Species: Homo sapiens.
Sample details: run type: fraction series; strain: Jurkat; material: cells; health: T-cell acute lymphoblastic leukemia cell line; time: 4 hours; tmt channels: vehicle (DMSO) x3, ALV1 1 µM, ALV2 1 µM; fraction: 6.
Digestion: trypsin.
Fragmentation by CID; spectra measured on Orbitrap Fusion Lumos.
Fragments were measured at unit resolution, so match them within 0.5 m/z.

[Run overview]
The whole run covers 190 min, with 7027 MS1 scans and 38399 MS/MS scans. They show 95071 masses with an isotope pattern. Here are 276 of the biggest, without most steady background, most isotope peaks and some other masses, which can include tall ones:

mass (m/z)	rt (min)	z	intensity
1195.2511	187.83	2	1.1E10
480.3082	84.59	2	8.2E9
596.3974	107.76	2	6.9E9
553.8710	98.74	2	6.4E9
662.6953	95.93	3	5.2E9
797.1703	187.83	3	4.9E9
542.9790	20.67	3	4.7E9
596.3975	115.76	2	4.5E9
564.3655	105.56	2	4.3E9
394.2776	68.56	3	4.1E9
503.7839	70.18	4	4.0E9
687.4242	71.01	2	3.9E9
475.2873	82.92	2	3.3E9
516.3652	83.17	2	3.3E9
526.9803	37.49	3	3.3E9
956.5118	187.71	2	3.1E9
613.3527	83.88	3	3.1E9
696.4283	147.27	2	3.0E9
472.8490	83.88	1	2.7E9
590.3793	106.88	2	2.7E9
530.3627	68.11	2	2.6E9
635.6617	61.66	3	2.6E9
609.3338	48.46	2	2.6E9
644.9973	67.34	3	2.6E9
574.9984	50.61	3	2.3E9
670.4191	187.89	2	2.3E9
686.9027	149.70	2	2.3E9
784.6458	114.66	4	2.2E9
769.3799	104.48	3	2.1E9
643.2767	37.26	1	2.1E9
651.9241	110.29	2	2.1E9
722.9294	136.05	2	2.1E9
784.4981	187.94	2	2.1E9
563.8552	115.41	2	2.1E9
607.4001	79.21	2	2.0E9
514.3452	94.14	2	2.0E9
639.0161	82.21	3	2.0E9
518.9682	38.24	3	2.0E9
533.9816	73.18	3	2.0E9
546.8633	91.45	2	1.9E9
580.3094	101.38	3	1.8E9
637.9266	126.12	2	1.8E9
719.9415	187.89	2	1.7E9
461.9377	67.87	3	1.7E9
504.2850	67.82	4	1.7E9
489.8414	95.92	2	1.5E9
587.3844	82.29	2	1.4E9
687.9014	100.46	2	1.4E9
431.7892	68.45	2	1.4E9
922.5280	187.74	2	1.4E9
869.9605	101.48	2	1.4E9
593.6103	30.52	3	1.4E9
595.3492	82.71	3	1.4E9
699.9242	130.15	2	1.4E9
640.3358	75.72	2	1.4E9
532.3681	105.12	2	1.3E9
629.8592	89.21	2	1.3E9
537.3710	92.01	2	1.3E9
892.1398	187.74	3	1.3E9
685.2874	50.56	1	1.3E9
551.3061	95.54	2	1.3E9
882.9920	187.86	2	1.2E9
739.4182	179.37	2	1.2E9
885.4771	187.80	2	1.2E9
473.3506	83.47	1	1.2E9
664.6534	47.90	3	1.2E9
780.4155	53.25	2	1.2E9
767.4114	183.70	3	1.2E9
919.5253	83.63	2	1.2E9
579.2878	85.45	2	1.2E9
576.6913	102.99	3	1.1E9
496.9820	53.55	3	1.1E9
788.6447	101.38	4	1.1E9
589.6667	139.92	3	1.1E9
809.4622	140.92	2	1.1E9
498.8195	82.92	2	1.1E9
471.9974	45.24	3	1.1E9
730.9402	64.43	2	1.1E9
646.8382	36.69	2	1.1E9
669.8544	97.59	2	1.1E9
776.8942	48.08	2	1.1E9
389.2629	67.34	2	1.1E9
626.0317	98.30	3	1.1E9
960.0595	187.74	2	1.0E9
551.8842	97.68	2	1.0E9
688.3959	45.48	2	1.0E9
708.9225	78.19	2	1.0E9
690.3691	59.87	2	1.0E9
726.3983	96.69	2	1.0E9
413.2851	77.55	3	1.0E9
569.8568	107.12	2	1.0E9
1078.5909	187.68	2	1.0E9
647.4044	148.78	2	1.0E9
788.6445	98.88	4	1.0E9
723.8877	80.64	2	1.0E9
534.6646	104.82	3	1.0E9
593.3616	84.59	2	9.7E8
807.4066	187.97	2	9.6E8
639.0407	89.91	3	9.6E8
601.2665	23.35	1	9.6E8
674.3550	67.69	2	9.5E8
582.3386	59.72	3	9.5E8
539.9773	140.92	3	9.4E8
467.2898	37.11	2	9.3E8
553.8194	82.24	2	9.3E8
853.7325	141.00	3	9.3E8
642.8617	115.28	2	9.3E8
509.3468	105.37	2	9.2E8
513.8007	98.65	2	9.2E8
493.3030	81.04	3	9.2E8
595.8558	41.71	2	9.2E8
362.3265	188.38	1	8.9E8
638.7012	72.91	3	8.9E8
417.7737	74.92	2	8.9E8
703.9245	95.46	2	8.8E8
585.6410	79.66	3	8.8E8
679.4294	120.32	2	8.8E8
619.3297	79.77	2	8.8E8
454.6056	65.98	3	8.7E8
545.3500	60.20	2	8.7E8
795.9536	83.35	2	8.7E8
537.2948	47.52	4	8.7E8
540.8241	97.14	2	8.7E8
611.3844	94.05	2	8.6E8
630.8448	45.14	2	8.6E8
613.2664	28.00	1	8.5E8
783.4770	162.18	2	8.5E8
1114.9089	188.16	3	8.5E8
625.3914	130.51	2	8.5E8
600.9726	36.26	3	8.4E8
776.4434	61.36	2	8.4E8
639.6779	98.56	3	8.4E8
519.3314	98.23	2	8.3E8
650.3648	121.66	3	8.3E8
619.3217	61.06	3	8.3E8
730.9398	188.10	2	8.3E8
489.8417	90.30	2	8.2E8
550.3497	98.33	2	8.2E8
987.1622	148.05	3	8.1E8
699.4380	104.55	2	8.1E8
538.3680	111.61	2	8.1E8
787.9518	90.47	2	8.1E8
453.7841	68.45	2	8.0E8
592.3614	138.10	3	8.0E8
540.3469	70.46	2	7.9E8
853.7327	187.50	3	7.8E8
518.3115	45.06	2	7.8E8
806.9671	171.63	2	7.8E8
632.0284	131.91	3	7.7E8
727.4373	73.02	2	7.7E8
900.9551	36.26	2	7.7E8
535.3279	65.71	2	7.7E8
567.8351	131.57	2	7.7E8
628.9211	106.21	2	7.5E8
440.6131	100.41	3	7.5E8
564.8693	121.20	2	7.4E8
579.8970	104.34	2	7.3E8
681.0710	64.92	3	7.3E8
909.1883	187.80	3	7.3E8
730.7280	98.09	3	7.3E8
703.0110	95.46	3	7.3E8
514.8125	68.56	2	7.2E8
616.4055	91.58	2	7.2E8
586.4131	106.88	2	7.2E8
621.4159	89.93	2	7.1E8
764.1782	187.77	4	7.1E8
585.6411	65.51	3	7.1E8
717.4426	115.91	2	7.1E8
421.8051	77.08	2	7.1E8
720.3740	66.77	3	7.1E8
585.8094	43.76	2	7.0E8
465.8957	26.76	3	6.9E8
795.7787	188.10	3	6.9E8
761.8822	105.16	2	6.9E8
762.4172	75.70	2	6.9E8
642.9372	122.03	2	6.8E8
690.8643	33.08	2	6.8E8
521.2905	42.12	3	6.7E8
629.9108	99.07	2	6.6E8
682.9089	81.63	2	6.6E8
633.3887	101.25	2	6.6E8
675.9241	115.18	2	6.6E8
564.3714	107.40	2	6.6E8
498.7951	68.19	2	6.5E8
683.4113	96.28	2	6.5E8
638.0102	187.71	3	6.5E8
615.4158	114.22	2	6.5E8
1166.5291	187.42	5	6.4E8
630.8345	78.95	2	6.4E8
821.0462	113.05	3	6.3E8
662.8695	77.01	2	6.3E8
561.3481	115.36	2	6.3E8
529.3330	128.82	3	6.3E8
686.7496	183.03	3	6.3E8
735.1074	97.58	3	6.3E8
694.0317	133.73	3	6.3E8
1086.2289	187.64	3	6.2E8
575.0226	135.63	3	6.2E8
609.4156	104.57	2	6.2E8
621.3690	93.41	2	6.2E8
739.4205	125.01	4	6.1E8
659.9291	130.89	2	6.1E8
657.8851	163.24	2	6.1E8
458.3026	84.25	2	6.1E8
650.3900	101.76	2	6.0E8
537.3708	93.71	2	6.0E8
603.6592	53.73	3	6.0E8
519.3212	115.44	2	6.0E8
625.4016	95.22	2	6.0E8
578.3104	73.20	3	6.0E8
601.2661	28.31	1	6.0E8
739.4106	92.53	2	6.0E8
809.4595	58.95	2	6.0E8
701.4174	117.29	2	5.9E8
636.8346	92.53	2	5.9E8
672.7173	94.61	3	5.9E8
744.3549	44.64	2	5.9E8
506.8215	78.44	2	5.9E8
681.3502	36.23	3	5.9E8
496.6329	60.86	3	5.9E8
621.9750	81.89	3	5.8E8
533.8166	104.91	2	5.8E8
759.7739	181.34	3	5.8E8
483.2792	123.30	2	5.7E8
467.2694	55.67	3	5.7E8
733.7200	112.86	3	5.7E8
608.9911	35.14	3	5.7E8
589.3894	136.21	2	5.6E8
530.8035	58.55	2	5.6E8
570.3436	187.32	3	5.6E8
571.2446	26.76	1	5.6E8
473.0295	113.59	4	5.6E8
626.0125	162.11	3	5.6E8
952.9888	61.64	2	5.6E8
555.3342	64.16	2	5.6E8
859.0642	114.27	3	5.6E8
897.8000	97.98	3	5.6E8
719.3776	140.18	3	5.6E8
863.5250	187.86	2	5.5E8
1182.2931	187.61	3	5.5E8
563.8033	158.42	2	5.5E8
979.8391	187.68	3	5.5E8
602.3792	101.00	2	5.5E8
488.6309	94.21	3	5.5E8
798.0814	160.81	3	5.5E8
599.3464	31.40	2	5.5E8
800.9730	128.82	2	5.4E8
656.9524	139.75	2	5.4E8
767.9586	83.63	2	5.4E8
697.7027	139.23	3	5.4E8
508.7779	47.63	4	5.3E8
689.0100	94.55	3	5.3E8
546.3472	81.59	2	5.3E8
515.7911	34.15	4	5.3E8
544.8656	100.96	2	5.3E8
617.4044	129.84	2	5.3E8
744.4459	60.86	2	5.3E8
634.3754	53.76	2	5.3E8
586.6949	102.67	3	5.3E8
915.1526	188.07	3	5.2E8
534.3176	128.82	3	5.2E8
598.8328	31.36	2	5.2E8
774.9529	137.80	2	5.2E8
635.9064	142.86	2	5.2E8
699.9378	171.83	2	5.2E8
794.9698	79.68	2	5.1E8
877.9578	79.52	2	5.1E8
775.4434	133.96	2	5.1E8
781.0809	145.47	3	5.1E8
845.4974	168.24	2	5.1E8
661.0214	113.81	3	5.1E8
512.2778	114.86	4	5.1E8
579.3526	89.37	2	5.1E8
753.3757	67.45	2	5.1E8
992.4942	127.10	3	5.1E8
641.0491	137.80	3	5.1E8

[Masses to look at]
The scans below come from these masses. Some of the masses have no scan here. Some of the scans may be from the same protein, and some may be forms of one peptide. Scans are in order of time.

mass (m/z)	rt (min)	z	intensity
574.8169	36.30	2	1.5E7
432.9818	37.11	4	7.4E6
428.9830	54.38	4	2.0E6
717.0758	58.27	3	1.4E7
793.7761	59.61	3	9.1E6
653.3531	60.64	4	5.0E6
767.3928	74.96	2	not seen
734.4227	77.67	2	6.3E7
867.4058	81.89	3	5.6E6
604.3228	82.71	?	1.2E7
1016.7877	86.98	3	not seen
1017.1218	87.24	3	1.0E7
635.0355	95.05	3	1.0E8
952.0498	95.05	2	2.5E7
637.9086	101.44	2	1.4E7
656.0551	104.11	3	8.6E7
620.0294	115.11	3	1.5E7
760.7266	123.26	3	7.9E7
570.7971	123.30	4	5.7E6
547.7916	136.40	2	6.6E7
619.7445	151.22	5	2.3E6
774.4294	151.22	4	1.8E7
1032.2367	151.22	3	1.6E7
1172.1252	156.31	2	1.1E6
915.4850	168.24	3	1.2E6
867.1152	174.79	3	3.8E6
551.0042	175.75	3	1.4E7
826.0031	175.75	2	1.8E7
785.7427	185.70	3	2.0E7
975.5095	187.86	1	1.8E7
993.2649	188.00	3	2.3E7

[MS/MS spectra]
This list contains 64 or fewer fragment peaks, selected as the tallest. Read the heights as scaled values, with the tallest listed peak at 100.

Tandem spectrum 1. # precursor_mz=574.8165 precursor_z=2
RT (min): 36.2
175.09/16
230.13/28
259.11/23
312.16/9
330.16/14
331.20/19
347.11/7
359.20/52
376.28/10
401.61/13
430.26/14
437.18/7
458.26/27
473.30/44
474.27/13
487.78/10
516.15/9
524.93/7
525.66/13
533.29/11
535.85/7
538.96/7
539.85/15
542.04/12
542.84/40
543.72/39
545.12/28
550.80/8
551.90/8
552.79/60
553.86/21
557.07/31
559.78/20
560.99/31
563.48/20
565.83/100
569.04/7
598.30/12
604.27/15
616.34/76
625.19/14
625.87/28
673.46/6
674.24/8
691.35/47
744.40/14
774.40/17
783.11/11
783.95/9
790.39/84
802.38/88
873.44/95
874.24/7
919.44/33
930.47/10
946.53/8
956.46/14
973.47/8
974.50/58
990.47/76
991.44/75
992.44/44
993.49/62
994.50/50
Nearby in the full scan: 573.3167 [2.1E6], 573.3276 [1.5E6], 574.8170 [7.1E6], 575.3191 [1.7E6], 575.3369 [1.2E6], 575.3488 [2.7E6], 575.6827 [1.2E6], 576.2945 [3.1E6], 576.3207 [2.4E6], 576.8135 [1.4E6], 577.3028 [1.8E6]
Peaks accounted for: y1 +R at 175.09, y3 +AT at 347.11, y4 +W at 533.29, y5 +A at 604.27, y6 +S at 691.35, y7 +V at 790.39, b1 +(tmt)-E at 359.20, b2 +V at 458.26, b4 +SA at 616.34, b5 +W at 802.38, b6 +A at 873.44, b7 +T at 974.50, y2-NH3 at 259.11, y3-NH3 at 330.16, y6-H2O at 673.46, y6-NH3 at 674.24, b4-H2O at 598.30, b7-H2O at 956.46, a1 at 331.20, a2 at 430.26, a5 at 774.40, a7 at 946.53, precursor-H2O^2 at 565.83
Best match: (tmt)-EVSAWATR, very strong, 99%

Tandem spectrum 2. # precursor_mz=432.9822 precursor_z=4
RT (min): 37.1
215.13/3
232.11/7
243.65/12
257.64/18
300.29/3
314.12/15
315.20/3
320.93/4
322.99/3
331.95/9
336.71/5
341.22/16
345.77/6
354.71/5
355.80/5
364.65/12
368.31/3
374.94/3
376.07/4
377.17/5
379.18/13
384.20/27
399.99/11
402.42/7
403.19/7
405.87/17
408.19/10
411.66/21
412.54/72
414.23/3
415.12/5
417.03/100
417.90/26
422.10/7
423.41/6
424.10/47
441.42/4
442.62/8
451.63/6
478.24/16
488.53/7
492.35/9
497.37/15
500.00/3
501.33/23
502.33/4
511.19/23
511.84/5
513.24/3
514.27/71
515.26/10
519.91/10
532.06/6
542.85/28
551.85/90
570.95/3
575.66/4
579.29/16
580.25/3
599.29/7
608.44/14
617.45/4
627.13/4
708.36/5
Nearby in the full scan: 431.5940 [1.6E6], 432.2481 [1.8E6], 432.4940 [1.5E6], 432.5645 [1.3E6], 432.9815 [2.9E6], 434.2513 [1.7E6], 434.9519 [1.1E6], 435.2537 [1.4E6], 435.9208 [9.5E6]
Peaks accounted for: y2 +GR at 232.11, y3 +M(ox) at 379.18, y4 +V at 478.24, y5 +T at 579.29, y6 +E at 708.36, y6^2 at 354.71, y9^2 +VGH at 501.33, y10^2 +T at 551.85, y11^2 +I at 608.44, b1 +(tmt)-F at 377.17, b2 +H at 514.27, b2^2 at 257.64, b3^2 +I at 314.12, b4^2 +T at 364.65, b7^2 +VGH at 511.19, b2 iso1 at 515.26, y5 iso1 at 580.25
Best match: (tmt)-FHITVGHETVM(ox)GR, very strong, 99%

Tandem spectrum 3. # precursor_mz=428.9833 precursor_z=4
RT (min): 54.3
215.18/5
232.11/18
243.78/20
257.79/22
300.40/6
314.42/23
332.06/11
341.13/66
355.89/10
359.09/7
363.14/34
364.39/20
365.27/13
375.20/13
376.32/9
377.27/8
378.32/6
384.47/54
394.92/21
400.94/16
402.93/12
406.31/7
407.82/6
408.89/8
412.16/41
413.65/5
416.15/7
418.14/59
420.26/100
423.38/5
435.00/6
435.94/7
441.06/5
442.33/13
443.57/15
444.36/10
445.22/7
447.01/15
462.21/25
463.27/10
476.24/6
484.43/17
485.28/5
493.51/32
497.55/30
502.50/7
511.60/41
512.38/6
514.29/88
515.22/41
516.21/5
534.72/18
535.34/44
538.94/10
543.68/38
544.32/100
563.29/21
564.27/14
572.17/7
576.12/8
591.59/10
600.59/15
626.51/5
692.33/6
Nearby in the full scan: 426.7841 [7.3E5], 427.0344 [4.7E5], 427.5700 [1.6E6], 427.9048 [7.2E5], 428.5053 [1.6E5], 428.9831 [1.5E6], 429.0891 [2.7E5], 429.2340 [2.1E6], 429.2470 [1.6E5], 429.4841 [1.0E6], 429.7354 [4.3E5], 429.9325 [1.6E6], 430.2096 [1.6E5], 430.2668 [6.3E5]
Compared with scan 2, the neutral mass is about 16.00 Da lighter. Shared peaks include that scan's b2, b2^2, b3^2, b7^2 and y2. Moved by the same mass, divided by the ion's charge: scan 2's y3 to 363.14, y4 to 462.21, y5 to 563.29, y6 to 692.33, y9^2 to 493.51.
Peaks accounted for: y2 +GR at 232.11, y3 +M at 363.14, y4 +V at 462.21, y5 +T at 563.29, y6 +E at 692.33, y9^2 +VGH at 493.51, y10^2 +T at 543.68, y11^2 +I at 600.59, b2 +(tmt)-FH at 514.29, b2^2 at 257.79, b3^2 +I at 314.42, b7^2 at 511.60, b7^3 at 341.13, b8^2 +E at 576.12, b8^3 at 384.47, b9^2 +T at 626.51, b9^3 at 418.14, y4 iso1 at 463.27, b2 iso1 at 515.22
Best match: (tmt)-FHITVGHETVMGR, very strong, 99%

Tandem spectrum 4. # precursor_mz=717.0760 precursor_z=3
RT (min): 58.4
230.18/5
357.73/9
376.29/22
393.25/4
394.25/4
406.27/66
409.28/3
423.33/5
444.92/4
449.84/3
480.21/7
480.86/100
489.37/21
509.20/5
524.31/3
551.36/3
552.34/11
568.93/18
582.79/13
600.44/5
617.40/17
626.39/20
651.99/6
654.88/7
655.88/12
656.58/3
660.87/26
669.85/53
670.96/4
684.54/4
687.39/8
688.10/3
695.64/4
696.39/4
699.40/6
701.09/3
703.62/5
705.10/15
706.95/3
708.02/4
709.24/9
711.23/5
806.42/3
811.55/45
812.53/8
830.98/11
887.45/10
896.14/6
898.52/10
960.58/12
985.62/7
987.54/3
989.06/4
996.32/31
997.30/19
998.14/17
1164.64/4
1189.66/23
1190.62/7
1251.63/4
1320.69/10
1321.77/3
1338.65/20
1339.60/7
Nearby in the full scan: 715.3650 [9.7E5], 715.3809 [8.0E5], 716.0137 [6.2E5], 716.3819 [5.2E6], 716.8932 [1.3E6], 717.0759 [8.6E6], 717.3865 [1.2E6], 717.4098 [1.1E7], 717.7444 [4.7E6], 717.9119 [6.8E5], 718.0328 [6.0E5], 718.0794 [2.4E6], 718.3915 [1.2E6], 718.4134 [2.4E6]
Peaks accounted for: y1 +K(tmt) at 376.29, y2 +I at 489.37, y3 +Q at 617.40, y4^2 +P at 357.73, y5 +P at 811.55, y5^2 at 406.27, y6 +S at 898.52, y6^2 at 449.84, y7 +S at 985.62, y9 +GF at 1189.66, y12^2 +K(tmt)EN(deam) at 896.14, b3^2 +(tmt)-EK(tmt)E at 423.33, b4 +N(deam) at 960.58, b4^2 at 480.86, b6 +GF at 1164.64, b6^2 at 582.79, b7 +S at 1251.63, b7^2 at 626.39, b8 +S at 1338.65, b8^2 at 669.85, b11^2 +PPQ at 830.98, y3-NH3 at 600.44, y4-H2O at 696.39, b2-NH3 at 699.40, b8-H2O at 1320.69, b8-H2O^2 at 660.87, y5 iso1 at 812.53, y9 iso1 at 1190.62, b8-H2O iso1 at 1321.77, b8 iso1 at 1339.60
Best match: (tmt)-EK(tmt)EN(deam)GFSSPPQIK(tmt), very strong, 98%

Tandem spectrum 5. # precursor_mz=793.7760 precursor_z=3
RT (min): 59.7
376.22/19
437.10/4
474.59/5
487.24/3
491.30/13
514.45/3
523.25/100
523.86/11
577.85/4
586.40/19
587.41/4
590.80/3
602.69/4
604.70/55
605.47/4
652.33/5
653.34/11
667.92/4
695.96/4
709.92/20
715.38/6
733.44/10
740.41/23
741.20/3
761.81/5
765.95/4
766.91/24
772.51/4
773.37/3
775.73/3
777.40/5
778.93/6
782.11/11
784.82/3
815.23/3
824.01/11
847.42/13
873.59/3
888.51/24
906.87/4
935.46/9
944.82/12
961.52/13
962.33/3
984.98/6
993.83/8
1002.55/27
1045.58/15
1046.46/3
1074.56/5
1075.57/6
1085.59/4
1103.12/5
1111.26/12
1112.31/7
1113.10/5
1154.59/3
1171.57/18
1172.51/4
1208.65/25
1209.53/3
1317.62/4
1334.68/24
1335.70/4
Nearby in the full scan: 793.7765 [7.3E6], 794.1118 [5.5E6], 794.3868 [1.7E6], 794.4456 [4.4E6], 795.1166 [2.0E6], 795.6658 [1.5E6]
Peaks accounted for: y1 +K(tmt) at 376.22, y2 +D at 491.30, y4 +EL at 733.44, y5 +N at 847.42, y6 +N at 961.52, y7 +L at 1074.56, y8 +P at 1171.57, y9 +Y at 1334.68, y9^2 at 667.92, b4 at 873.59, b6 +GD at 1045.58, b6^2 at 523.25, b7 +Y at 1208.65, b7^2 at 604.70, b8^2 +P at 653.34, b9^2 +L at 709.92, b10^2 +N at 766.91, b11^2 +N at 824.01, b12^2 +E at 888.51, b13^2 +L at 944.82, b14^2 +D at 1002.55, y4-H2O at 715.38, y8-NH3 at 1154.59, y8^2 or y3-H2O at 586.40, y6 iso1 at 962.33, b6 iso1 at 1046.46, y8 iso1 at 1172.51, b7 iso1 at 1209.53, y9 iso1 at 1335.70
Best match: (tmt)-K(tmt)TGQGDYPLNNELDK(tmt), very strong, 99%

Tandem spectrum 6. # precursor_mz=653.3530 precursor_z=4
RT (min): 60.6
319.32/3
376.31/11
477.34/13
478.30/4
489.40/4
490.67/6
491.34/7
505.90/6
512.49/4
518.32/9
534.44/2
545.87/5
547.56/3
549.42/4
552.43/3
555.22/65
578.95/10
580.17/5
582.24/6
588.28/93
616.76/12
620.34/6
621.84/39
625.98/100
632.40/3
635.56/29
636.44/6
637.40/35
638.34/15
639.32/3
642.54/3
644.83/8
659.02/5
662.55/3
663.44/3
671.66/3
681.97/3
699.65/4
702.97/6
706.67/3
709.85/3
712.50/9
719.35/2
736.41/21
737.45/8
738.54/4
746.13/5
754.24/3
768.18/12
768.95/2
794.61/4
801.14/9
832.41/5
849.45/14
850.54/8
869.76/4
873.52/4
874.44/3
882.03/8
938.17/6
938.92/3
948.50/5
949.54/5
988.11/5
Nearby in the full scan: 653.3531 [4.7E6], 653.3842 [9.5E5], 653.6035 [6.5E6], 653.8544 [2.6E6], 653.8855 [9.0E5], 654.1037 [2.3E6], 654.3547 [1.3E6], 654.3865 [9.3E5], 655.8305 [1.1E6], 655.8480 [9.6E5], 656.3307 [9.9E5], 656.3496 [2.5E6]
Peaks accounted for: y1 +K(tmt) at 376.31, y2 +T at 477.34, y3 +C(cam) at 637.40, y4 +V at 736.41, y5 +L at 849.45, y6 +V at 948.50, y12^2 at 801.14, b6 at 873.52, b10^2 at 635.56, b12^2 +QH at 768.18, b13^3 +Q at 555.22, b14^3 +V at 588.28, b15^3 +L at 625.98, y2 iso1 at 478.30, y3 iso1 at 638.34, y4 iso1 at 737.45, y5 iso1 at 850.54
Best match: (tmt)-VTLMAQHGSDQHQVLVC(cam)TK(tmt), very strong, 99%

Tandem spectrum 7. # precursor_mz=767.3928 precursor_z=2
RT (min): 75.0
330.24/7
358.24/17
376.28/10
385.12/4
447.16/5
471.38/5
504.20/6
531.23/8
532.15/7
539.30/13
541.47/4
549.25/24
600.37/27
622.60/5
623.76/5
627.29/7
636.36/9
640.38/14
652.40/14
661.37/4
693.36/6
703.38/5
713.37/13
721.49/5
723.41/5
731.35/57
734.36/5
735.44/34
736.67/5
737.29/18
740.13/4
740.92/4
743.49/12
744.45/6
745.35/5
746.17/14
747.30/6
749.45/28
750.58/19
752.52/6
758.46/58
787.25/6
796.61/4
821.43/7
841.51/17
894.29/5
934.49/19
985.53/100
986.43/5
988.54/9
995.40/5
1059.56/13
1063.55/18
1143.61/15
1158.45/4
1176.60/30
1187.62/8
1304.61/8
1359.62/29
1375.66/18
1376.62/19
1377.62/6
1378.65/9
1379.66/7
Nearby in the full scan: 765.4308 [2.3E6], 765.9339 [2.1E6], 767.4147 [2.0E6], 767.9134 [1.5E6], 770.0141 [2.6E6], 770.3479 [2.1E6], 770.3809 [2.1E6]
Peaks accounted for: y1 +K(tmt) at 376.28, y2 +Y at 539.30, y3 +T at 640.38, y6 +PTF at 985.53, y8 +GT at 1143.61, y9^2 +Q at 636.36, b5 at 549.25, b7 +PT at 747.30, b8 +F at 894.29, b9 +T at 995.40, b10 +Y at 1158.45, y1-H2O at 358.24, b5-H2O at 531.23, precursor-H2O^2 at 758.46, y6 iso1 at 986.43
Best match: DFQGTPTFTYK(tmt), very strong, 99%

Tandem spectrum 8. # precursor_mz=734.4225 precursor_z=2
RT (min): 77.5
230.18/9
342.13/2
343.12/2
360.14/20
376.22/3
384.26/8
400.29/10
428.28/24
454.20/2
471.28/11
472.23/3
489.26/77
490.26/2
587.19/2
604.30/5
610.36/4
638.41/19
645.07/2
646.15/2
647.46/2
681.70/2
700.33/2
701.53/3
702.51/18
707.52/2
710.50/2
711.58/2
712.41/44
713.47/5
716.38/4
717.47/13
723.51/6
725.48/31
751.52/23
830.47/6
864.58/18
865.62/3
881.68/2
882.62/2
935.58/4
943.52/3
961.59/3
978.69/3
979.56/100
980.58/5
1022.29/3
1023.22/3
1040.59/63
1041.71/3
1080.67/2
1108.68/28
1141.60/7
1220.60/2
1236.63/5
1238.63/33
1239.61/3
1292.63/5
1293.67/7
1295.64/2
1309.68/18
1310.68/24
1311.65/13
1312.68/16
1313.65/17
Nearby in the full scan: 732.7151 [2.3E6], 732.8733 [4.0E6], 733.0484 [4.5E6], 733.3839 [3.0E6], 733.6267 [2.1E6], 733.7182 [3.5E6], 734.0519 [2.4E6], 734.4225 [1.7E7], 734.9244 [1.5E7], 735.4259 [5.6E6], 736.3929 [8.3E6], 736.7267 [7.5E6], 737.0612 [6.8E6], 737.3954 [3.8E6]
Peaks accounted for: y3 +QGR at 360.14, y4 +E at 489.26, y5 +D at 604.30, y6 +L at 717.47, y7 +I at 830.47, y8 +L at 943.52, y9 +P at 1040.59, y10 +T at 1141.60, b2 +(tmt)-PT at 428.28, b4 +PL at 638.41, b5 +I at 751.52, b6 +L at 864.58, b7 +D at 979.56, b8 +E at 1108.68, b9 +Q at 1236.63, b10 +G at 1293.67, y3-H2O at 342.13, y4-H2O at 471.28, y5-NH3 at 587.19, y6-NH3 at 700.33, b7-H2O at 961.59, a2 at 400.29, a4 at 610.36, a5 at 723.51, a8 at 1080.67, precursor-H2O^2 at 725.48, y4 iso1 at 490.26, b6 iso1 at 865.62, b7 iso1 at 980.58, y9 iso1 at 1041.71
Best match: (tmt)-PTPLILDEQGR, very strong, 99%

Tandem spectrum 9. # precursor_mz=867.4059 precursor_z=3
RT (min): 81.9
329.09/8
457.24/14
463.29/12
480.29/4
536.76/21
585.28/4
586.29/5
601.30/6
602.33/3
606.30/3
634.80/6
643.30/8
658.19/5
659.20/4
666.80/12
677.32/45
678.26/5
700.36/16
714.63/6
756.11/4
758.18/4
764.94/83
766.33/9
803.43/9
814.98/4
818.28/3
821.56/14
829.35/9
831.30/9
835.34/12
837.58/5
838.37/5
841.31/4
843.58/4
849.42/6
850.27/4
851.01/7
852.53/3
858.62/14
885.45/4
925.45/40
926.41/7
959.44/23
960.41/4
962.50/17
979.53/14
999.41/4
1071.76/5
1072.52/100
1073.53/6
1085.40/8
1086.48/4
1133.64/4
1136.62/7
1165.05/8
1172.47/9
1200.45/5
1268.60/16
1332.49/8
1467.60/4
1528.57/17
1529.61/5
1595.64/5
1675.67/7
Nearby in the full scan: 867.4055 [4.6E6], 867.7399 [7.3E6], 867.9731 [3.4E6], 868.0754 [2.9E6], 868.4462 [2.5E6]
Peaks accounted for: y3 +GPR at 329.09, y4 +Q at 457.24, y5 +W at 643.30, y6 +G at 700.36, y8 +PQ at 925.45, y8^2 at 463.29, y9 +C(cam) at 1085.40, y10 +S at 1172.47, y11 +C(cam) at 1332.49, y11^2 at 666.80, y13 +PV at 1528.57, y13^2 at 764.94, y14^2 +L at 821.56, y15^2 +Q at 885.45, y17^2 +PG at 962.50, b3 +(tmt)-C(cam)ES at 606.30, b4 +A at 677.32, b6 +PG at 831.30, b7 +Q at 959.44, b8^2 +L at 536.76, b10 +PV at 1268.60, b10^2 at 634.80, b13 +C(cam)SC(cam) at 1675.67, b16^2 +PQG at 979.53, b18^2 +WQ at 1136.62, b19^2 +G at 1165.05, b13-H2O^2 at 829.35, a6 at 803.43, b8 or b17^2 at 1072.52, b4 iso1 at 678.26, y8 iso1 at 926.41, b7 iso1 at 960.41, y9 iso1 at 1086.48, y13 iso1 at 1529.61
Best match: (tmt)-C(cam)ESAPGQLPVC(cam)SC(cam)PQGWQGPR, very strong, 99%

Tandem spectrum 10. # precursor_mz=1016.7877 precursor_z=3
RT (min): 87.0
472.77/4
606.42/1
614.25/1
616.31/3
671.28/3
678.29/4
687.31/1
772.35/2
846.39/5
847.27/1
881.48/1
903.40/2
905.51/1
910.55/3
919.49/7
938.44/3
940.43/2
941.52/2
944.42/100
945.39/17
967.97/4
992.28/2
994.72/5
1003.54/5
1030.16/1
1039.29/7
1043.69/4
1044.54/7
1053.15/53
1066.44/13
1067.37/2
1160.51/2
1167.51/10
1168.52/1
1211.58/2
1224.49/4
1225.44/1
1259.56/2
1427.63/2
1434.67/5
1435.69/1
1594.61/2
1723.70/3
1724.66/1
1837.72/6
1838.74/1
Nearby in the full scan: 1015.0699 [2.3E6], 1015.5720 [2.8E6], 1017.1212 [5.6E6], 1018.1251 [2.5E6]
Peaks accounted for: y5 at 616.31, y6 +A at 687.31, y8 +PC(cam) at 944.42, y8^2 at 472.77, y11 +PAV at 1211.58, b3 +(tmt)-C(cam)QC(cam) at 678.29, b5 +PA at 846.39, b6 +G at 903.40, b7 +Y at 1066.44, b8 +T at 1167.51, b9 +G at 1224.49, b11 +PL at 1434.67, b12 +C(cam) at 1594.61, b13 +E at 1723.70, b14 +N at 1837.72, b14^2 at 919.49, b15^2 +P at 967.97, b16^2 +A at 1003.54, b17^2 +V at 1053.15, b14-H2O^2 at 910.55, y8 iso1 at 945.39, b7 iso1 at 1067.37, b8 iso1 at 1168.52, b9 iso1 at 1225.44, b11 iso1 at 1435.69, b13 iso1 at 1724.66, b14 iso1 at 1838.74
Best match: (tmt)-C(cam)QC(cam)PAGYTGPLC(cam)ENPAVPC(cam)APSPC(cam)R, very strong, 99%

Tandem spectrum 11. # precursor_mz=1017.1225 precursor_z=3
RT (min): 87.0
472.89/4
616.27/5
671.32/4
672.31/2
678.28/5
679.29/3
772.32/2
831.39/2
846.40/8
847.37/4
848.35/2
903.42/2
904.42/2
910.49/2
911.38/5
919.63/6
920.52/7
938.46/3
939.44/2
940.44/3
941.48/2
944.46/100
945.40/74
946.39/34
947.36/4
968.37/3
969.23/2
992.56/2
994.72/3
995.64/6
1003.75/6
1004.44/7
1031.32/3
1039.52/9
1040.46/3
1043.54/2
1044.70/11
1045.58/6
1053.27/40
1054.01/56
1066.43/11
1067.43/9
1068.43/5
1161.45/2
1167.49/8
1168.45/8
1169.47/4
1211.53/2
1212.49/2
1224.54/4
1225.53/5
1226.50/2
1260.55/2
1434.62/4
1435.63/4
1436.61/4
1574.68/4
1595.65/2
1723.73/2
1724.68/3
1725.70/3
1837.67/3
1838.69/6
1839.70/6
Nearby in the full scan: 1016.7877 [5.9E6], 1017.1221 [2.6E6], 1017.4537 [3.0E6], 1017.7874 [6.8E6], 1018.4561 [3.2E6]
Peaks accounted for: y5 at 616.27, y8 +PC(cam)A at 944.46, y8^2 at 472.89, y9 +V at 1043.54, y11 +PA at 1211.53, b3 +(tmt)-C(cam)QC(cam) at 678.28, b5 +PA at 846.40, b6 +G at 903.42, b7 +Y at 1066.43, b8 +T at 1167.49, b9 +G at 1224.54, b11 +PL at 1434.62, b13 +C(cam)E at 1723.73, b14 +N at 1837.67, b14^2 at 919.63, b17^2 +PAV at 1053.27, b14-H2O^2 at 910.49, b3 iso1 at 679.29, b6 iso1 at 904.42, y8 iso1 at 945.40, b7 iso1 at 1067.43
Best match: (tmt)-C(cam)QC(cam)PAGYTGPLC(cam)ENPAVPC(cam)APSPC(cam)R with an M+1 precursor, very strong, 99%

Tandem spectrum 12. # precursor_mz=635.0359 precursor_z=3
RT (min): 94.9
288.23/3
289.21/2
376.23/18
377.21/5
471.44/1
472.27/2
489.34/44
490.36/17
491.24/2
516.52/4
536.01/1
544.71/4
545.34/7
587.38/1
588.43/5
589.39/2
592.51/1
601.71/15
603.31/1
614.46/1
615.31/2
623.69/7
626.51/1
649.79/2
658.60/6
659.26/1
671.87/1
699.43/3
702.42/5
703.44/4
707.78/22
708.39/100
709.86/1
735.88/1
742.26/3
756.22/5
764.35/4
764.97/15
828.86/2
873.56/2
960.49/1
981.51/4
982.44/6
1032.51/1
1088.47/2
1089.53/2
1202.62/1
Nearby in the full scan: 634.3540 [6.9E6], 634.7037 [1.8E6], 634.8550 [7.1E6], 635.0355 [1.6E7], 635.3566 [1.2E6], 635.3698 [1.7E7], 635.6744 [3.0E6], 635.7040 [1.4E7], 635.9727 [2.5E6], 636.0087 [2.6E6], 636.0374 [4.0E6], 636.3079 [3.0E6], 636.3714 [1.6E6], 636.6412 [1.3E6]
Peaks accounted for: y1 +K(tmt) at 376.23, y2 +I at 489.34, y3 +V at 588.43, y4 +N at 702.42, b7 at 960.49, b8^2 +A at 516.52, b9^2 +G at 544.71, b10^2 +L at 601.71, b12^2 +NV at 707.78, y1 iso1 at 377.21, y2 iso1 at 490.36, y3 iso1 at 589.39
Best match: (tmt)-EDLSGTQAGLNVIK(tmt), very strong, 99%

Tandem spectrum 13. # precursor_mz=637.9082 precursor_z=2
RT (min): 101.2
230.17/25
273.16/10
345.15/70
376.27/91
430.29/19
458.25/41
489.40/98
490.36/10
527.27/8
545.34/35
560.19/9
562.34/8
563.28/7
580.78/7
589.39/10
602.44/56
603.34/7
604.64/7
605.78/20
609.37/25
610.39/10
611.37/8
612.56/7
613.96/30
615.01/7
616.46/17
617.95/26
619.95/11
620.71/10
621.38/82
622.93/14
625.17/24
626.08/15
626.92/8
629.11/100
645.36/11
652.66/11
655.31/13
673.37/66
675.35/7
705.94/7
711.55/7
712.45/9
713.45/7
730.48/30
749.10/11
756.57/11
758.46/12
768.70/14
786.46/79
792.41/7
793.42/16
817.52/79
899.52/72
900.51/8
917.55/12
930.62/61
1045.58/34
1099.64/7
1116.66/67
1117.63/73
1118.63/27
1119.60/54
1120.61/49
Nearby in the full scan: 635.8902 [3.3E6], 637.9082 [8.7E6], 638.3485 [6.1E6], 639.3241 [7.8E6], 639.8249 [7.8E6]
Peaks accounted for: y1 +K(tmt) at 376.27, y2 +L at 489.40, y3 +I at 602.44, y4 +Q at 730.48, y5 +S at 817.52, y6 +L at 930.62, b1 +(tmt)-D at 345.15, b2 +L at 458.25, b3 +S at 545.34, b4 +Q at 673.37, b5 +I at 786.46, b6 +L at 899.52, y4-H2O at 712.45, b3-H2O at 527.27, b4-H2O at 655.31, a2 at 430.29, a4 at 645.36, a5 at 758.46, precursor-H2O^2 at 629.11, y2 iso1 at 490.36, y3 iso1 at 603.34, b6 iso1 at 900.51
Best match: (tmt)-DLSQILK(tmt), very strong, 99%

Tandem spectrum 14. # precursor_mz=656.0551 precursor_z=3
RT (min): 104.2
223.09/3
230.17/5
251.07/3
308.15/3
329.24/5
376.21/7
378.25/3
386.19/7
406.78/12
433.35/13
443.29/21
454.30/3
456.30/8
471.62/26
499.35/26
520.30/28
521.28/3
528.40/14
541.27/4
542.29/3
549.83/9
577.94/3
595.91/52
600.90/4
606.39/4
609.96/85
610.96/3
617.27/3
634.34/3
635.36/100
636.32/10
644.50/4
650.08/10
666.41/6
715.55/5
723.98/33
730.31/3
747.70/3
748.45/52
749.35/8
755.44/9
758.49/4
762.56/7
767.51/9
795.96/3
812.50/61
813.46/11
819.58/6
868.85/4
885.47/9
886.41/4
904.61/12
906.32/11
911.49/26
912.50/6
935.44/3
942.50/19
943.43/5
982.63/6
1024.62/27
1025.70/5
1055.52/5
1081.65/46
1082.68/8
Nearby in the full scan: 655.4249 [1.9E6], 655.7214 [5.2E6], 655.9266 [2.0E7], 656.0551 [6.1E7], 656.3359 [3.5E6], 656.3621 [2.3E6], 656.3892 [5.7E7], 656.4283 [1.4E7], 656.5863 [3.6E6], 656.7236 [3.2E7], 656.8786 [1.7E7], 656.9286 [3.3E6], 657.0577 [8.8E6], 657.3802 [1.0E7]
Peaks accounted for: y1 +K(tmt) at 376.21, y2 +G at 433.35, y3 +S at 520.30, y4 +D at 635.36, y5 +I at 748.45, y6 +H at 885.47, y7 +G at 942.50, y7^2 at 471.62, y8 +L at 1055.52, y8^2 at 528.40, y9^2 +V at 577.94, y10^2 +G at 606.39, y13^2 +VNV at 762.56, y14^2 +N at 819.58, b1 +(tmt)-V at 329.24, b2 +N at 443.29, b5 +VNV at 755.44, b6 +G at 812.50, b6^2 at 406.78, b7 +V at 911.49, b7^2 at 456.30, b8 +L at 1024.62, b9 +G at 1081.65, b10^2 +H at 609.96, b11^2 +I at 666.41, b12^2 +D at 723.98, b13^2 +S at 767.51, b14^2 +G at 795.96, precursor-H2O^3 at 650.08, y3 iso1 at 521.28, y4 iso1 at 636.32, y5 iso1 at 749.35, b6 iso1 at 813.46, y6 iso1 at 886.41, b7 iso1 at 912.50, y7 iso1 at 943.43, b8 iso1 at 1025.70, b9 iso1 at 1082.68
Best match: (tmt)-VNVNVGVLGHIDSGK(tmt), very strong, 99%

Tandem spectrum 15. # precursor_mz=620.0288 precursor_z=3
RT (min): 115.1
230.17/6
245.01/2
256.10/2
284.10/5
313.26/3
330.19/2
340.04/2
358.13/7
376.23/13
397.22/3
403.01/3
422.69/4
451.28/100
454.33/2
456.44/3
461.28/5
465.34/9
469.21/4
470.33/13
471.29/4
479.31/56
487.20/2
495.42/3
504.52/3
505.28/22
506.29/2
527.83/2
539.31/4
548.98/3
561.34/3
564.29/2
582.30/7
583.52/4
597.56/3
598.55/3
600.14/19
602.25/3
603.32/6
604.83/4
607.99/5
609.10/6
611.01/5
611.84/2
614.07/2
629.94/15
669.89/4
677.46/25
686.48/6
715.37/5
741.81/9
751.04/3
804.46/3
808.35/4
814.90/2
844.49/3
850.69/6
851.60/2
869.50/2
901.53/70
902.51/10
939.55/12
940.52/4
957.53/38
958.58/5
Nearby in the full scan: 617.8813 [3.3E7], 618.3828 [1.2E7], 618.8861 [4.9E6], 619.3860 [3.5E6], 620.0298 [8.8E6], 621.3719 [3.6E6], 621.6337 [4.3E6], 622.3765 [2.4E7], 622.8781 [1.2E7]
Peaks accounted for: y1 +K(tmt) at 376.23, y2 +E at 505.28, y4 +WI at 804.46, y5 +P at 901.53, y5^2 at 451.28, y6^2 +K(tmt) at 629.94, y7^2 +L at 686.48, y8^2 +E at 751.04, b3 +ELD at 358.13, b4 +E at 487.20, b5 +L at 600.14, b6 +K(tmt) at 957.53, b6^2 at 479.31, b7^2 +P at 527.83, b9^2 +WI at 677.46, b10^2 +E at 741.81, b4-H2O at 469.21, b6-H2O at 939.55, b6-H2O^2 at 470.33, a3 at 330.19, y2 iso1 at 506.29, y5 iso1 at 902.51, b6 iso1 at 958.58
Best match: ELDELK(tmt)PWIEK(tmt), very strong, 99%

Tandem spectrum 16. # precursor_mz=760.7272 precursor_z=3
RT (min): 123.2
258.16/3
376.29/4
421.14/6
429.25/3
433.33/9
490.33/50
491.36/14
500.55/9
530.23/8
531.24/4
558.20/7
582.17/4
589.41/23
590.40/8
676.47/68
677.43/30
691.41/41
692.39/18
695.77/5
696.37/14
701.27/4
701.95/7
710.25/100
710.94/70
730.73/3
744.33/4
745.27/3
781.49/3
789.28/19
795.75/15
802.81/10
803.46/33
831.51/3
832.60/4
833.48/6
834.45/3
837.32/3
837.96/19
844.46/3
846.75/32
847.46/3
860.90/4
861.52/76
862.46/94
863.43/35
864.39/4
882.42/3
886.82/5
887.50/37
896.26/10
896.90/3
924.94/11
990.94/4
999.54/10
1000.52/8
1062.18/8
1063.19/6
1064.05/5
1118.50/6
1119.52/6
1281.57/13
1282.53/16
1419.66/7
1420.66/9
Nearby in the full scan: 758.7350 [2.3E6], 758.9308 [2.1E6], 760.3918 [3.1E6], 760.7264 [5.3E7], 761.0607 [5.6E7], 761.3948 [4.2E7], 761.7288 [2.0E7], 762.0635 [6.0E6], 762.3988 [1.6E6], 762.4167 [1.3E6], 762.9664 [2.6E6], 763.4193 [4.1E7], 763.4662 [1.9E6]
Peaks accounted for: y1 +K(tmt) at 376.29, y2 +G at 433.33, y3 +G at 490.33, y4 +V at 589.41, y5 +S at 676.47, y6 +W at 862.46, y7 +H at 999.54, y7^2 at 500.55, y10 +PC(cam)Y at 1419.66, y12^2 +AV at 795.75, b3 +(tmt)-AGA at 429.25, b5 +FD at 691.41, b7 +AV at 861.52, b9 +PC(cam) at 1118.50, b10 +Y at 1281.57, b12^2 +HW at 802.81, b13^2 +S at 846.75, b14^2 +V at 896.26, b6-H2O at 744.33, a7 at 833.48, y10^2 or b11^2 at 710.25, y3 iso1 at 491.36, y4 iso1 at 590.40, y5 iso1 at 677.43, b5 iso1 at 692.39, y6 iso1 at 863.43, y7 iso1 at 1000.52
Best match: (tmt)-AGAFDAVPC(cam)YHWSVGGK(tmt), very strong, 99%

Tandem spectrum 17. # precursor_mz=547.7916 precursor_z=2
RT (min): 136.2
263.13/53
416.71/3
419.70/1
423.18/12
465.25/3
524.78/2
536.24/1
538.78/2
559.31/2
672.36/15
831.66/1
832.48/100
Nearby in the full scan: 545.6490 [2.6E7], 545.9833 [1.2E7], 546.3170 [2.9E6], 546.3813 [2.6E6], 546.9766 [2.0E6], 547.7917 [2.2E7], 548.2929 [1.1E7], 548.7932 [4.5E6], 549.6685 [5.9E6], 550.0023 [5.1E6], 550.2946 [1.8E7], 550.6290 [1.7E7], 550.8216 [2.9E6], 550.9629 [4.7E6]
Peaks accounted for: y2 +PF at 263.13, y3 +C(cam) at 423.18, y4 +I at 536.24, b3 +(tmt)-TVE at 559.31, b4 +I at 672.36, b5 +C(cam) at 832.48, precursor-H2O^2 at 538.78
Best match: (tmt)-TVEIC(cam)PF, very strong, 98%

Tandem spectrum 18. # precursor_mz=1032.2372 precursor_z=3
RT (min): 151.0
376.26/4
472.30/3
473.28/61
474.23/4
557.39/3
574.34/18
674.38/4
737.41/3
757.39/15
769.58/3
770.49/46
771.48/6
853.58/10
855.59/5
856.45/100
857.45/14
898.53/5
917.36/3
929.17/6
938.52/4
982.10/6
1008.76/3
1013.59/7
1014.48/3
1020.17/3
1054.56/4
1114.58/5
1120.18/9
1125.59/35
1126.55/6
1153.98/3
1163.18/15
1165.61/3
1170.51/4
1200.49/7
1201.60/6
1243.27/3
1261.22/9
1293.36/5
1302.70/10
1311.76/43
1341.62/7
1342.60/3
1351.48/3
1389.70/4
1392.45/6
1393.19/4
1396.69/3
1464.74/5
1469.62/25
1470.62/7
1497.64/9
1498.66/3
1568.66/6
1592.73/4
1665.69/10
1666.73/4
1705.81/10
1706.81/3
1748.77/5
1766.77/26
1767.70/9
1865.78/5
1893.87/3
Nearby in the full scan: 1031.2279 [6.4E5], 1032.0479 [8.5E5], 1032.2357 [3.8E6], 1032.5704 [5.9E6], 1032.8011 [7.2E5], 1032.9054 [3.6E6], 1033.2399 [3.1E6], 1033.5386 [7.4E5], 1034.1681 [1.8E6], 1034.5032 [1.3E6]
Peaks accounted for: y1 +K(tmt) at 376.26, y2 +P at 473.28, y3 +T at 574.34, y5 +PV at 770.49, y6 +Q at 898.53, y7 +D at 1013.59, y8 +T at 1114.58, y10 +TS at 1302.70, y11 +S at 1389.70, y19^2 at 1120.18, b5 at 757.39, b6 +V at 856.45, b8 +PT at 1054.56, b9 +A at 1125.59, b12 +PEL at 1464.74, b13 +Q at 1592.73, b14 +I at 1705.81, b14^2 at 853.58, b16 +ST at 1893.87, b20^2 at 1163.18, b23^2 +PVT at 1311.76, b16-H2O^2 at 938.52, b17-H2O^2 at 982.10, y2 iso1 at 474.23, y5 iso1 at 771.48, b6 iso1 at 857.45, y7 iso1 at 1014.48, b9 iso1 at 1126.55, b14 iso1 at 1706.81
Best match: (tmt)-TPETVVPTAPELQISTSTDQPVTPK(tmt), very strong, 99%

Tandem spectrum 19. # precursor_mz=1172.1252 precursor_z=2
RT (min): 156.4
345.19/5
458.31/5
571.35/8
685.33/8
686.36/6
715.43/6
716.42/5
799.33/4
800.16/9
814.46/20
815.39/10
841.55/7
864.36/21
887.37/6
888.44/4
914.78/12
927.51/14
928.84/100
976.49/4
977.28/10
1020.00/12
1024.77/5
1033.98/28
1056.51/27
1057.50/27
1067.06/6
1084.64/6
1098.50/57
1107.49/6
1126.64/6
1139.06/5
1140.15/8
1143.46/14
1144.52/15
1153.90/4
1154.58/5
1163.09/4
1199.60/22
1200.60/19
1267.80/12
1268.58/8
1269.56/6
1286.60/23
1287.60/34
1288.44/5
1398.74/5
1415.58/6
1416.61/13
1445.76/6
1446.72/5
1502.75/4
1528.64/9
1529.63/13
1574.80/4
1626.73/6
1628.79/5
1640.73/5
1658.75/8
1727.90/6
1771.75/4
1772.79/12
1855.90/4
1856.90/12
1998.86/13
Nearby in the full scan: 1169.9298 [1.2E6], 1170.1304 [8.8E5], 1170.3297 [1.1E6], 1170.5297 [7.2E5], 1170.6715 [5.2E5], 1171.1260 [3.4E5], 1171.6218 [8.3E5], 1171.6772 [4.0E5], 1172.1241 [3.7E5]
Peaks accounted for: y8 at 1199.60, y9 +S at 1286.60, y10 +E at 1415.58, y11 +L at 1528.64, y13 +NE at 1771.75, b1 +(tmt)-D at 345.19, b2 +L at 458.31, b3 +L at 571.35, b4 +N at 685.33, b5 +E at 814.46, b6 +L at 927.51, b7 +E at 1056.51, b8 +S at 1143.46, b12 at 1855.90, b12^2 at 928.84, b13^2 +P at 977.28, b14^2 +I at 1033.98, b15^2 +E at 1098.50, y7-H2O at 1084.64, y10-NH3 at 1398.74, y12-NH3 at 1640.73, b8-NH3 at 1126.64, b5 iso1 at 815.39, y8 iso1 at 1200.60
Best match: (tmt)-DLLNELESPK(tmt)EEPIEE with an M+1 precursor, very strong, 98%

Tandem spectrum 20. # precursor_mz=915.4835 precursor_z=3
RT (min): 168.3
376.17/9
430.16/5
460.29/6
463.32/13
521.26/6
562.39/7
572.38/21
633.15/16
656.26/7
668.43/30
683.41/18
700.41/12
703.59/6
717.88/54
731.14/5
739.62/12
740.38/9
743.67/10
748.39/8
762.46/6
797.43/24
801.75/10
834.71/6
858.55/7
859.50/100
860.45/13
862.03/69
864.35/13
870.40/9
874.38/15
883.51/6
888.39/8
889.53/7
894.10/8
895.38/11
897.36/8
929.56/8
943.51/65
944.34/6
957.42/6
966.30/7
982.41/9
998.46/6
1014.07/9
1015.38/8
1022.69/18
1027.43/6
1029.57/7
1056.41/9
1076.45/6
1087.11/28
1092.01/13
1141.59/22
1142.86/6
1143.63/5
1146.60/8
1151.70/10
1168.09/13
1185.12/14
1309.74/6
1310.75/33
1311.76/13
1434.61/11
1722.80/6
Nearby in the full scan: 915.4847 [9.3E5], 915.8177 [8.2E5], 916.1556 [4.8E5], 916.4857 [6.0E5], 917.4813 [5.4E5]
Peaks accounted for: y1 +K(tmt) at 376.17, y2 +S at 463.32, y3 +V at 562.39, y5 +EA at 762.46, y7 +YP at 1022.69, y8 +E at 1151.70, y13^2 at 895.38, b3 +(tmt)-PGH at 521.26, b10^2 at 683.41, b12^2 +LD at 797.43, b13 +E at 1722.80, b13^2 at 862.03, b16^2 +YPE at 1056.41, b17^2 +A at 1092.01, b18^2 +V at 1141.59, b19^2 +S at 1185.12, y15-H2O^2 at 998.46, b11-H2O^2 at 731.14, y6 or b6 at 859.50, y14^2 or b14^2 at 943.51
Best match: (tmt)-PGHPLQPDFFLDEYPEAVSK(tmt), very strong, 99%

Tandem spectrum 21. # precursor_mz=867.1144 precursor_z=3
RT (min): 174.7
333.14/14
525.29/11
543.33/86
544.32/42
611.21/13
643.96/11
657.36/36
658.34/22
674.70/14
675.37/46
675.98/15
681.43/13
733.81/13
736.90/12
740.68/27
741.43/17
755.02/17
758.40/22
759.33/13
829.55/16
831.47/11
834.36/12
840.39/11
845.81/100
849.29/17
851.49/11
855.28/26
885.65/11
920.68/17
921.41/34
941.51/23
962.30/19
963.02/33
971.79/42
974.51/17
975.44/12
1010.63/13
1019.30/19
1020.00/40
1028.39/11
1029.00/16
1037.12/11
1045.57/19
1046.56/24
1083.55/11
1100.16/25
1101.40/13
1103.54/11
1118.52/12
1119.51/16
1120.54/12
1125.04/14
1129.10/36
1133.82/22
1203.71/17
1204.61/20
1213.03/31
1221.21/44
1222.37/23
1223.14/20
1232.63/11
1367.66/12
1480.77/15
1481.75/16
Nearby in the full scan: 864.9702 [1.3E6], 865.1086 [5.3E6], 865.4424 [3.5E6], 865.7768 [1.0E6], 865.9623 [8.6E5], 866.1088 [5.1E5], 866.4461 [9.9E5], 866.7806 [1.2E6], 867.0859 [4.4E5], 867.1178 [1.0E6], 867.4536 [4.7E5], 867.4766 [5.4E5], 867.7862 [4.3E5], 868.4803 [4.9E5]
Peaks accounted for: no assignments
Best match: unknown

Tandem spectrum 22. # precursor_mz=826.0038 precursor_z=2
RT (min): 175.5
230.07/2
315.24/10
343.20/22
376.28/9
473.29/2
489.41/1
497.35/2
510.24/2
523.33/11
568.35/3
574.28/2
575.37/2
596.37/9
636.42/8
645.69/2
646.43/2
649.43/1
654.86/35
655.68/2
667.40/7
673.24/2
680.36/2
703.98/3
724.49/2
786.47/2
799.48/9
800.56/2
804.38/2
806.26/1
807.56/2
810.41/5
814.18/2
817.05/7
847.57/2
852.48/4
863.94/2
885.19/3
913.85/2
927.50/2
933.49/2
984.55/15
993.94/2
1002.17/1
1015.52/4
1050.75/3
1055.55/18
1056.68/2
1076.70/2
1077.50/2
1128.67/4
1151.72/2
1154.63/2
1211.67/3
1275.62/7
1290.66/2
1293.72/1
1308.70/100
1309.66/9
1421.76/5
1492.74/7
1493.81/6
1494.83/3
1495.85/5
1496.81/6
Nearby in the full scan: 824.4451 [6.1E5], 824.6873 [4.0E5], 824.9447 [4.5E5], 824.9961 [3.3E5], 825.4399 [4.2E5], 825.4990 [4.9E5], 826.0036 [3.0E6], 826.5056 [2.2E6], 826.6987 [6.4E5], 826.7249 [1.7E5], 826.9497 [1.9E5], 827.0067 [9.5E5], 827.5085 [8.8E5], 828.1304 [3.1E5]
Peaks accounted for: y1 +K(tmt) at 376.28, y2 +F at 523.33, y3 +L at 636.42, y4 +Y at 799.48, y5 +Q at 927.50, y6 +G at 984.55, y7 +A at 1055.55, y8 +V at 1154.63, y9 +G at 1211.67, y10 +P at 1308.70, y10^2 at 654.86, b1 +(tmt)-L at 343.20, b3 +PG at 497.35, b4 +V at 596.37, b5 +A at 667.40, b7 +GQ at 852.48, b8 +Y at 1015.52, b9 +L at 1128.67, b10 +F at 1275.62, b5-H2O at 649.43, a1 at 315.24, a4 at 568.35, precursor-H2O^2 at 817.05, y4 iso1 at 800.56, y7 iso1 at 1056.68, y10 iso1 at 1309.66
Best match: (tmt)-LPGVAGQYLFK(tmt), very strong, 99%

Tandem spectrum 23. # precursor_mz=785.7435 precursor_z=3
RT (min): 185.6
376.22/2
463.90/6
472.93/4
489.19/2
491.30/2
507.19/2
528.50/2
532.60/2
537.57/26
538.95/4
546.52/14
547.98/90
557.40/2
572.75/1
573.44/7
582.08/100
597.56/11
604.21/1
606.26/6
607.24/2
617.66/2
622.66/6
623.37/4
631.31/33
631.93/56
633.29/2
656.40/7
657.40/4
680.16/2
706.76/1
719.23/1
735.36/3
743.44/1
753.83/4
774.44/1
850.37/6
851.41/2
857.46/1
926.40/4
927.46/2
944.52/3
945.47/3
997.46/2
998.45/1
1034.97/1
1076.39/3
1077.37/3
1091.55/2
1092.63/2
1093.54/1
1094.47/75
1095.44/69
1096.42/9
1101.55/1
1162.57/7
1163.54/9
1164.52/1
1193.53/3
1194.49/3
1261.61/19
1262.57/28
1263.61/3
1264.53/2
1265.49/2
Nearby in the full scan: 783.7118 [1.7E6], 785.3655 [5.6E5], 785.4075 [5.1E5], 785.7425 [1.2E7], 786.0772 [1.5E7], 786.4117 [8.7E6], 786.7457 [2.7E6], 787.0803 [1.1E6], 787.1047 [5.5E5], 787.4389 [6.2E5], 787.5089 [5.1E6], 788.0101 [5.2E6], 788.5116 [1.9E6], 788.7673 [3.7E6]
Peaks accounted for: y1 +K(tmt) at 376.22, y2 +D at 491.30, y3 +D at 606.26, y4 +E at 735.36, y7 +PFD at 1094.47, y7^2 at 547.98, y8 +V at 1193.53, y8^2 at 597.56, b4 at 656.40, b5 +S at 743.44, b6 +N at 857.46, b7 +S at 944.52, b8 +F at 1091.55, b8^2 at 546.52, b9 +A at 1162.57, b9^2 at 582.08, b10 +V at 1261.61, b10^2 at 631.31, y7-H2O at 1076.39, b7-H2O at 926.40, b8-H2O^2 at 537.57, y3 iso1 at 607.24
Best match: (tmt)-VLDVSNSFAVPFDEDDK(tmt), very strong, 99%

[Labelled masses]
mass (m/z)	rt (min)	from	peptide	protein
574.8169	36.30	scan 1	(tmt)-EVSAWATR	NUP155
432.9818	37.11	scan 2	(tmt)-FHITVGHETVM(ox)GR	EEFSEC
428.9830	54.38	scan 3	(tmt)-FHITVGHETVMGR	EEFSEC
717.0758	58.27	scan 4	(tmt)-EK(tmt)EN(deam)GFSSPPQIK(tmt)	TOP1
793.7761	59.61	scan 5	(tmt)-K(tmt)TGQGDYPLNNELDK(tmt)	UFL1
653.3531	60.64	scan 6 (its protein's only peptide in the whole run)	(tmt)-VTLMAQHGSDQHQVLVC(cam)TK(tmt)	TEN1 (rests on one peptide)
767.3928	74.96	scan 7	DFQGTPTFTYK(tmt)	STXBP2
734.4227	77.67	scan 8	(tmt)-PTPLILDEQGR	PRPF3
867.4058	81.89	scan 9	(tmt)-C(cam)ESAPGQLPVC(cam)SC(cam)PQGWQGPR	NOTCH3
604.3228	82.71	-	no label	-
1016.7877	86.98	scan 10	(tmt)-C(cam)QC(cam)PAGYTGPLC(cam)ENPAVPC(cam)APSPC(cam)R	NOTCH3
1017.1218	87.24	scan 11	(tmt)-C(cam)QC(cam)PAGYTGPLC(cam)ENPAVPC(cam)APSPC(cam)R with an M+1 precursor	NOTCH3
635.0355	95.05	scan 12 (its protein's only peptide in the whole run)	(tmt)-EDLSGTQAGLNVIK(tmt)	CFAP298 (rests on one peptide)
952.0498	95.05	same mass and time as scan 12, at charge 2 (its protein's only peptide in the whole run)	(tmt)-EDLSGTQAGLNVIK(tmt)	CFAP298 (rests on one peptide)
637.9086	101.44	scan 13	(tmt)-DLSQILK(tmt)	STXBP2 (or a close relative)
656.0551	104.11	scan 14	(tmt)-VNVNVGVLGHIDSGK(tmt)	EEFSEC
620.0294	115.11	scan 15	ELDELK(tmt)PWIEK(tmt)	PRPF3
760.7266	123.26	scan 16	(tmt)-AGAFDAVPC(cam)YHWSVGGK(tmt)	MTHFD1L
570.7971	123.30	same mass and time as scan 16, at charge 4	(tmt)-AGAFDAVPC(cam)YHWSVGGK(tmt)	MTHFD1L
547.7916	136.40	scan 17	(tmt)-TVEIC(cam)PF	TPX2
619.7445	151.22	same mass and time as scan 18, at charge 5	(tmt)-TPETVVPTAPELQISTSTDQPVTPK(tmt)	MDC1
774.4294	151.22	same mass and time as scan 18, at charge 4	(tmt)-TPETVVPTAPELQISTSTDQPVTPK(tmt)	MDC1
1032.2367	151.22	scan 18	(tmt)-TPETVVPTAPELQISTSTDQPVTPK(tmt)	MDC1
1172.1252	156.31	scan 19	(tmt)-DLLNELESPK(tmt)EEPIEE with an M+1 precursor	WDR11
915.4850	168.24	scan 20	(tmt)-PGHPLQPDFFLDEYPEAVSK(tmt)	HSDL2
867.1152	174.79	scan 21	no label	-
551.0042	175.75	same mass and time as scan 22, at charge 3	(tmt)-LPGVAGQYLFK(tmt)	METTL16
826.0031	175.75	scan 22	(tmt)-LPGVAGQYLFK(tmt)	METTL16
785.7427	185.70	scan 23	(tmt)-VLDVSNSFAVPFDEDDK(tmt)	PSMD7
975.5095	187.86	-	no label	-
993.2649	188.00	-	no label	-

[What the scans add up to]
- Scans 2, 3 and 14: 2 peptides of Selenocysteine-specific elongation factor (EEFSEC, P57772). These scans cover residues 6-20 and 335-347 of its 596 residues.
- Scans 7 and 13: 2 peptides of Syntaxin-binding protein 2 (STXBP2, Q15833). These scans cover residues 90-100 and 325-331 of its 593 residues. 1 of the peptides could also come from a close relative.
- Scans 8 and 15: 2 peptides of U4/U6 small nuclear ribonucleoprotein Prp3 (PRPF3, O43395). These scans cover residues 7-17 and 253-263 of its 683 residues.
- Scans 9, 10 and 11: 2 peptides of Neurogenic locus notch homolog protein 3 (NOTCH3, Q9UM47). These scans cover residues 183-207 and 786-806 of its 2321 residues.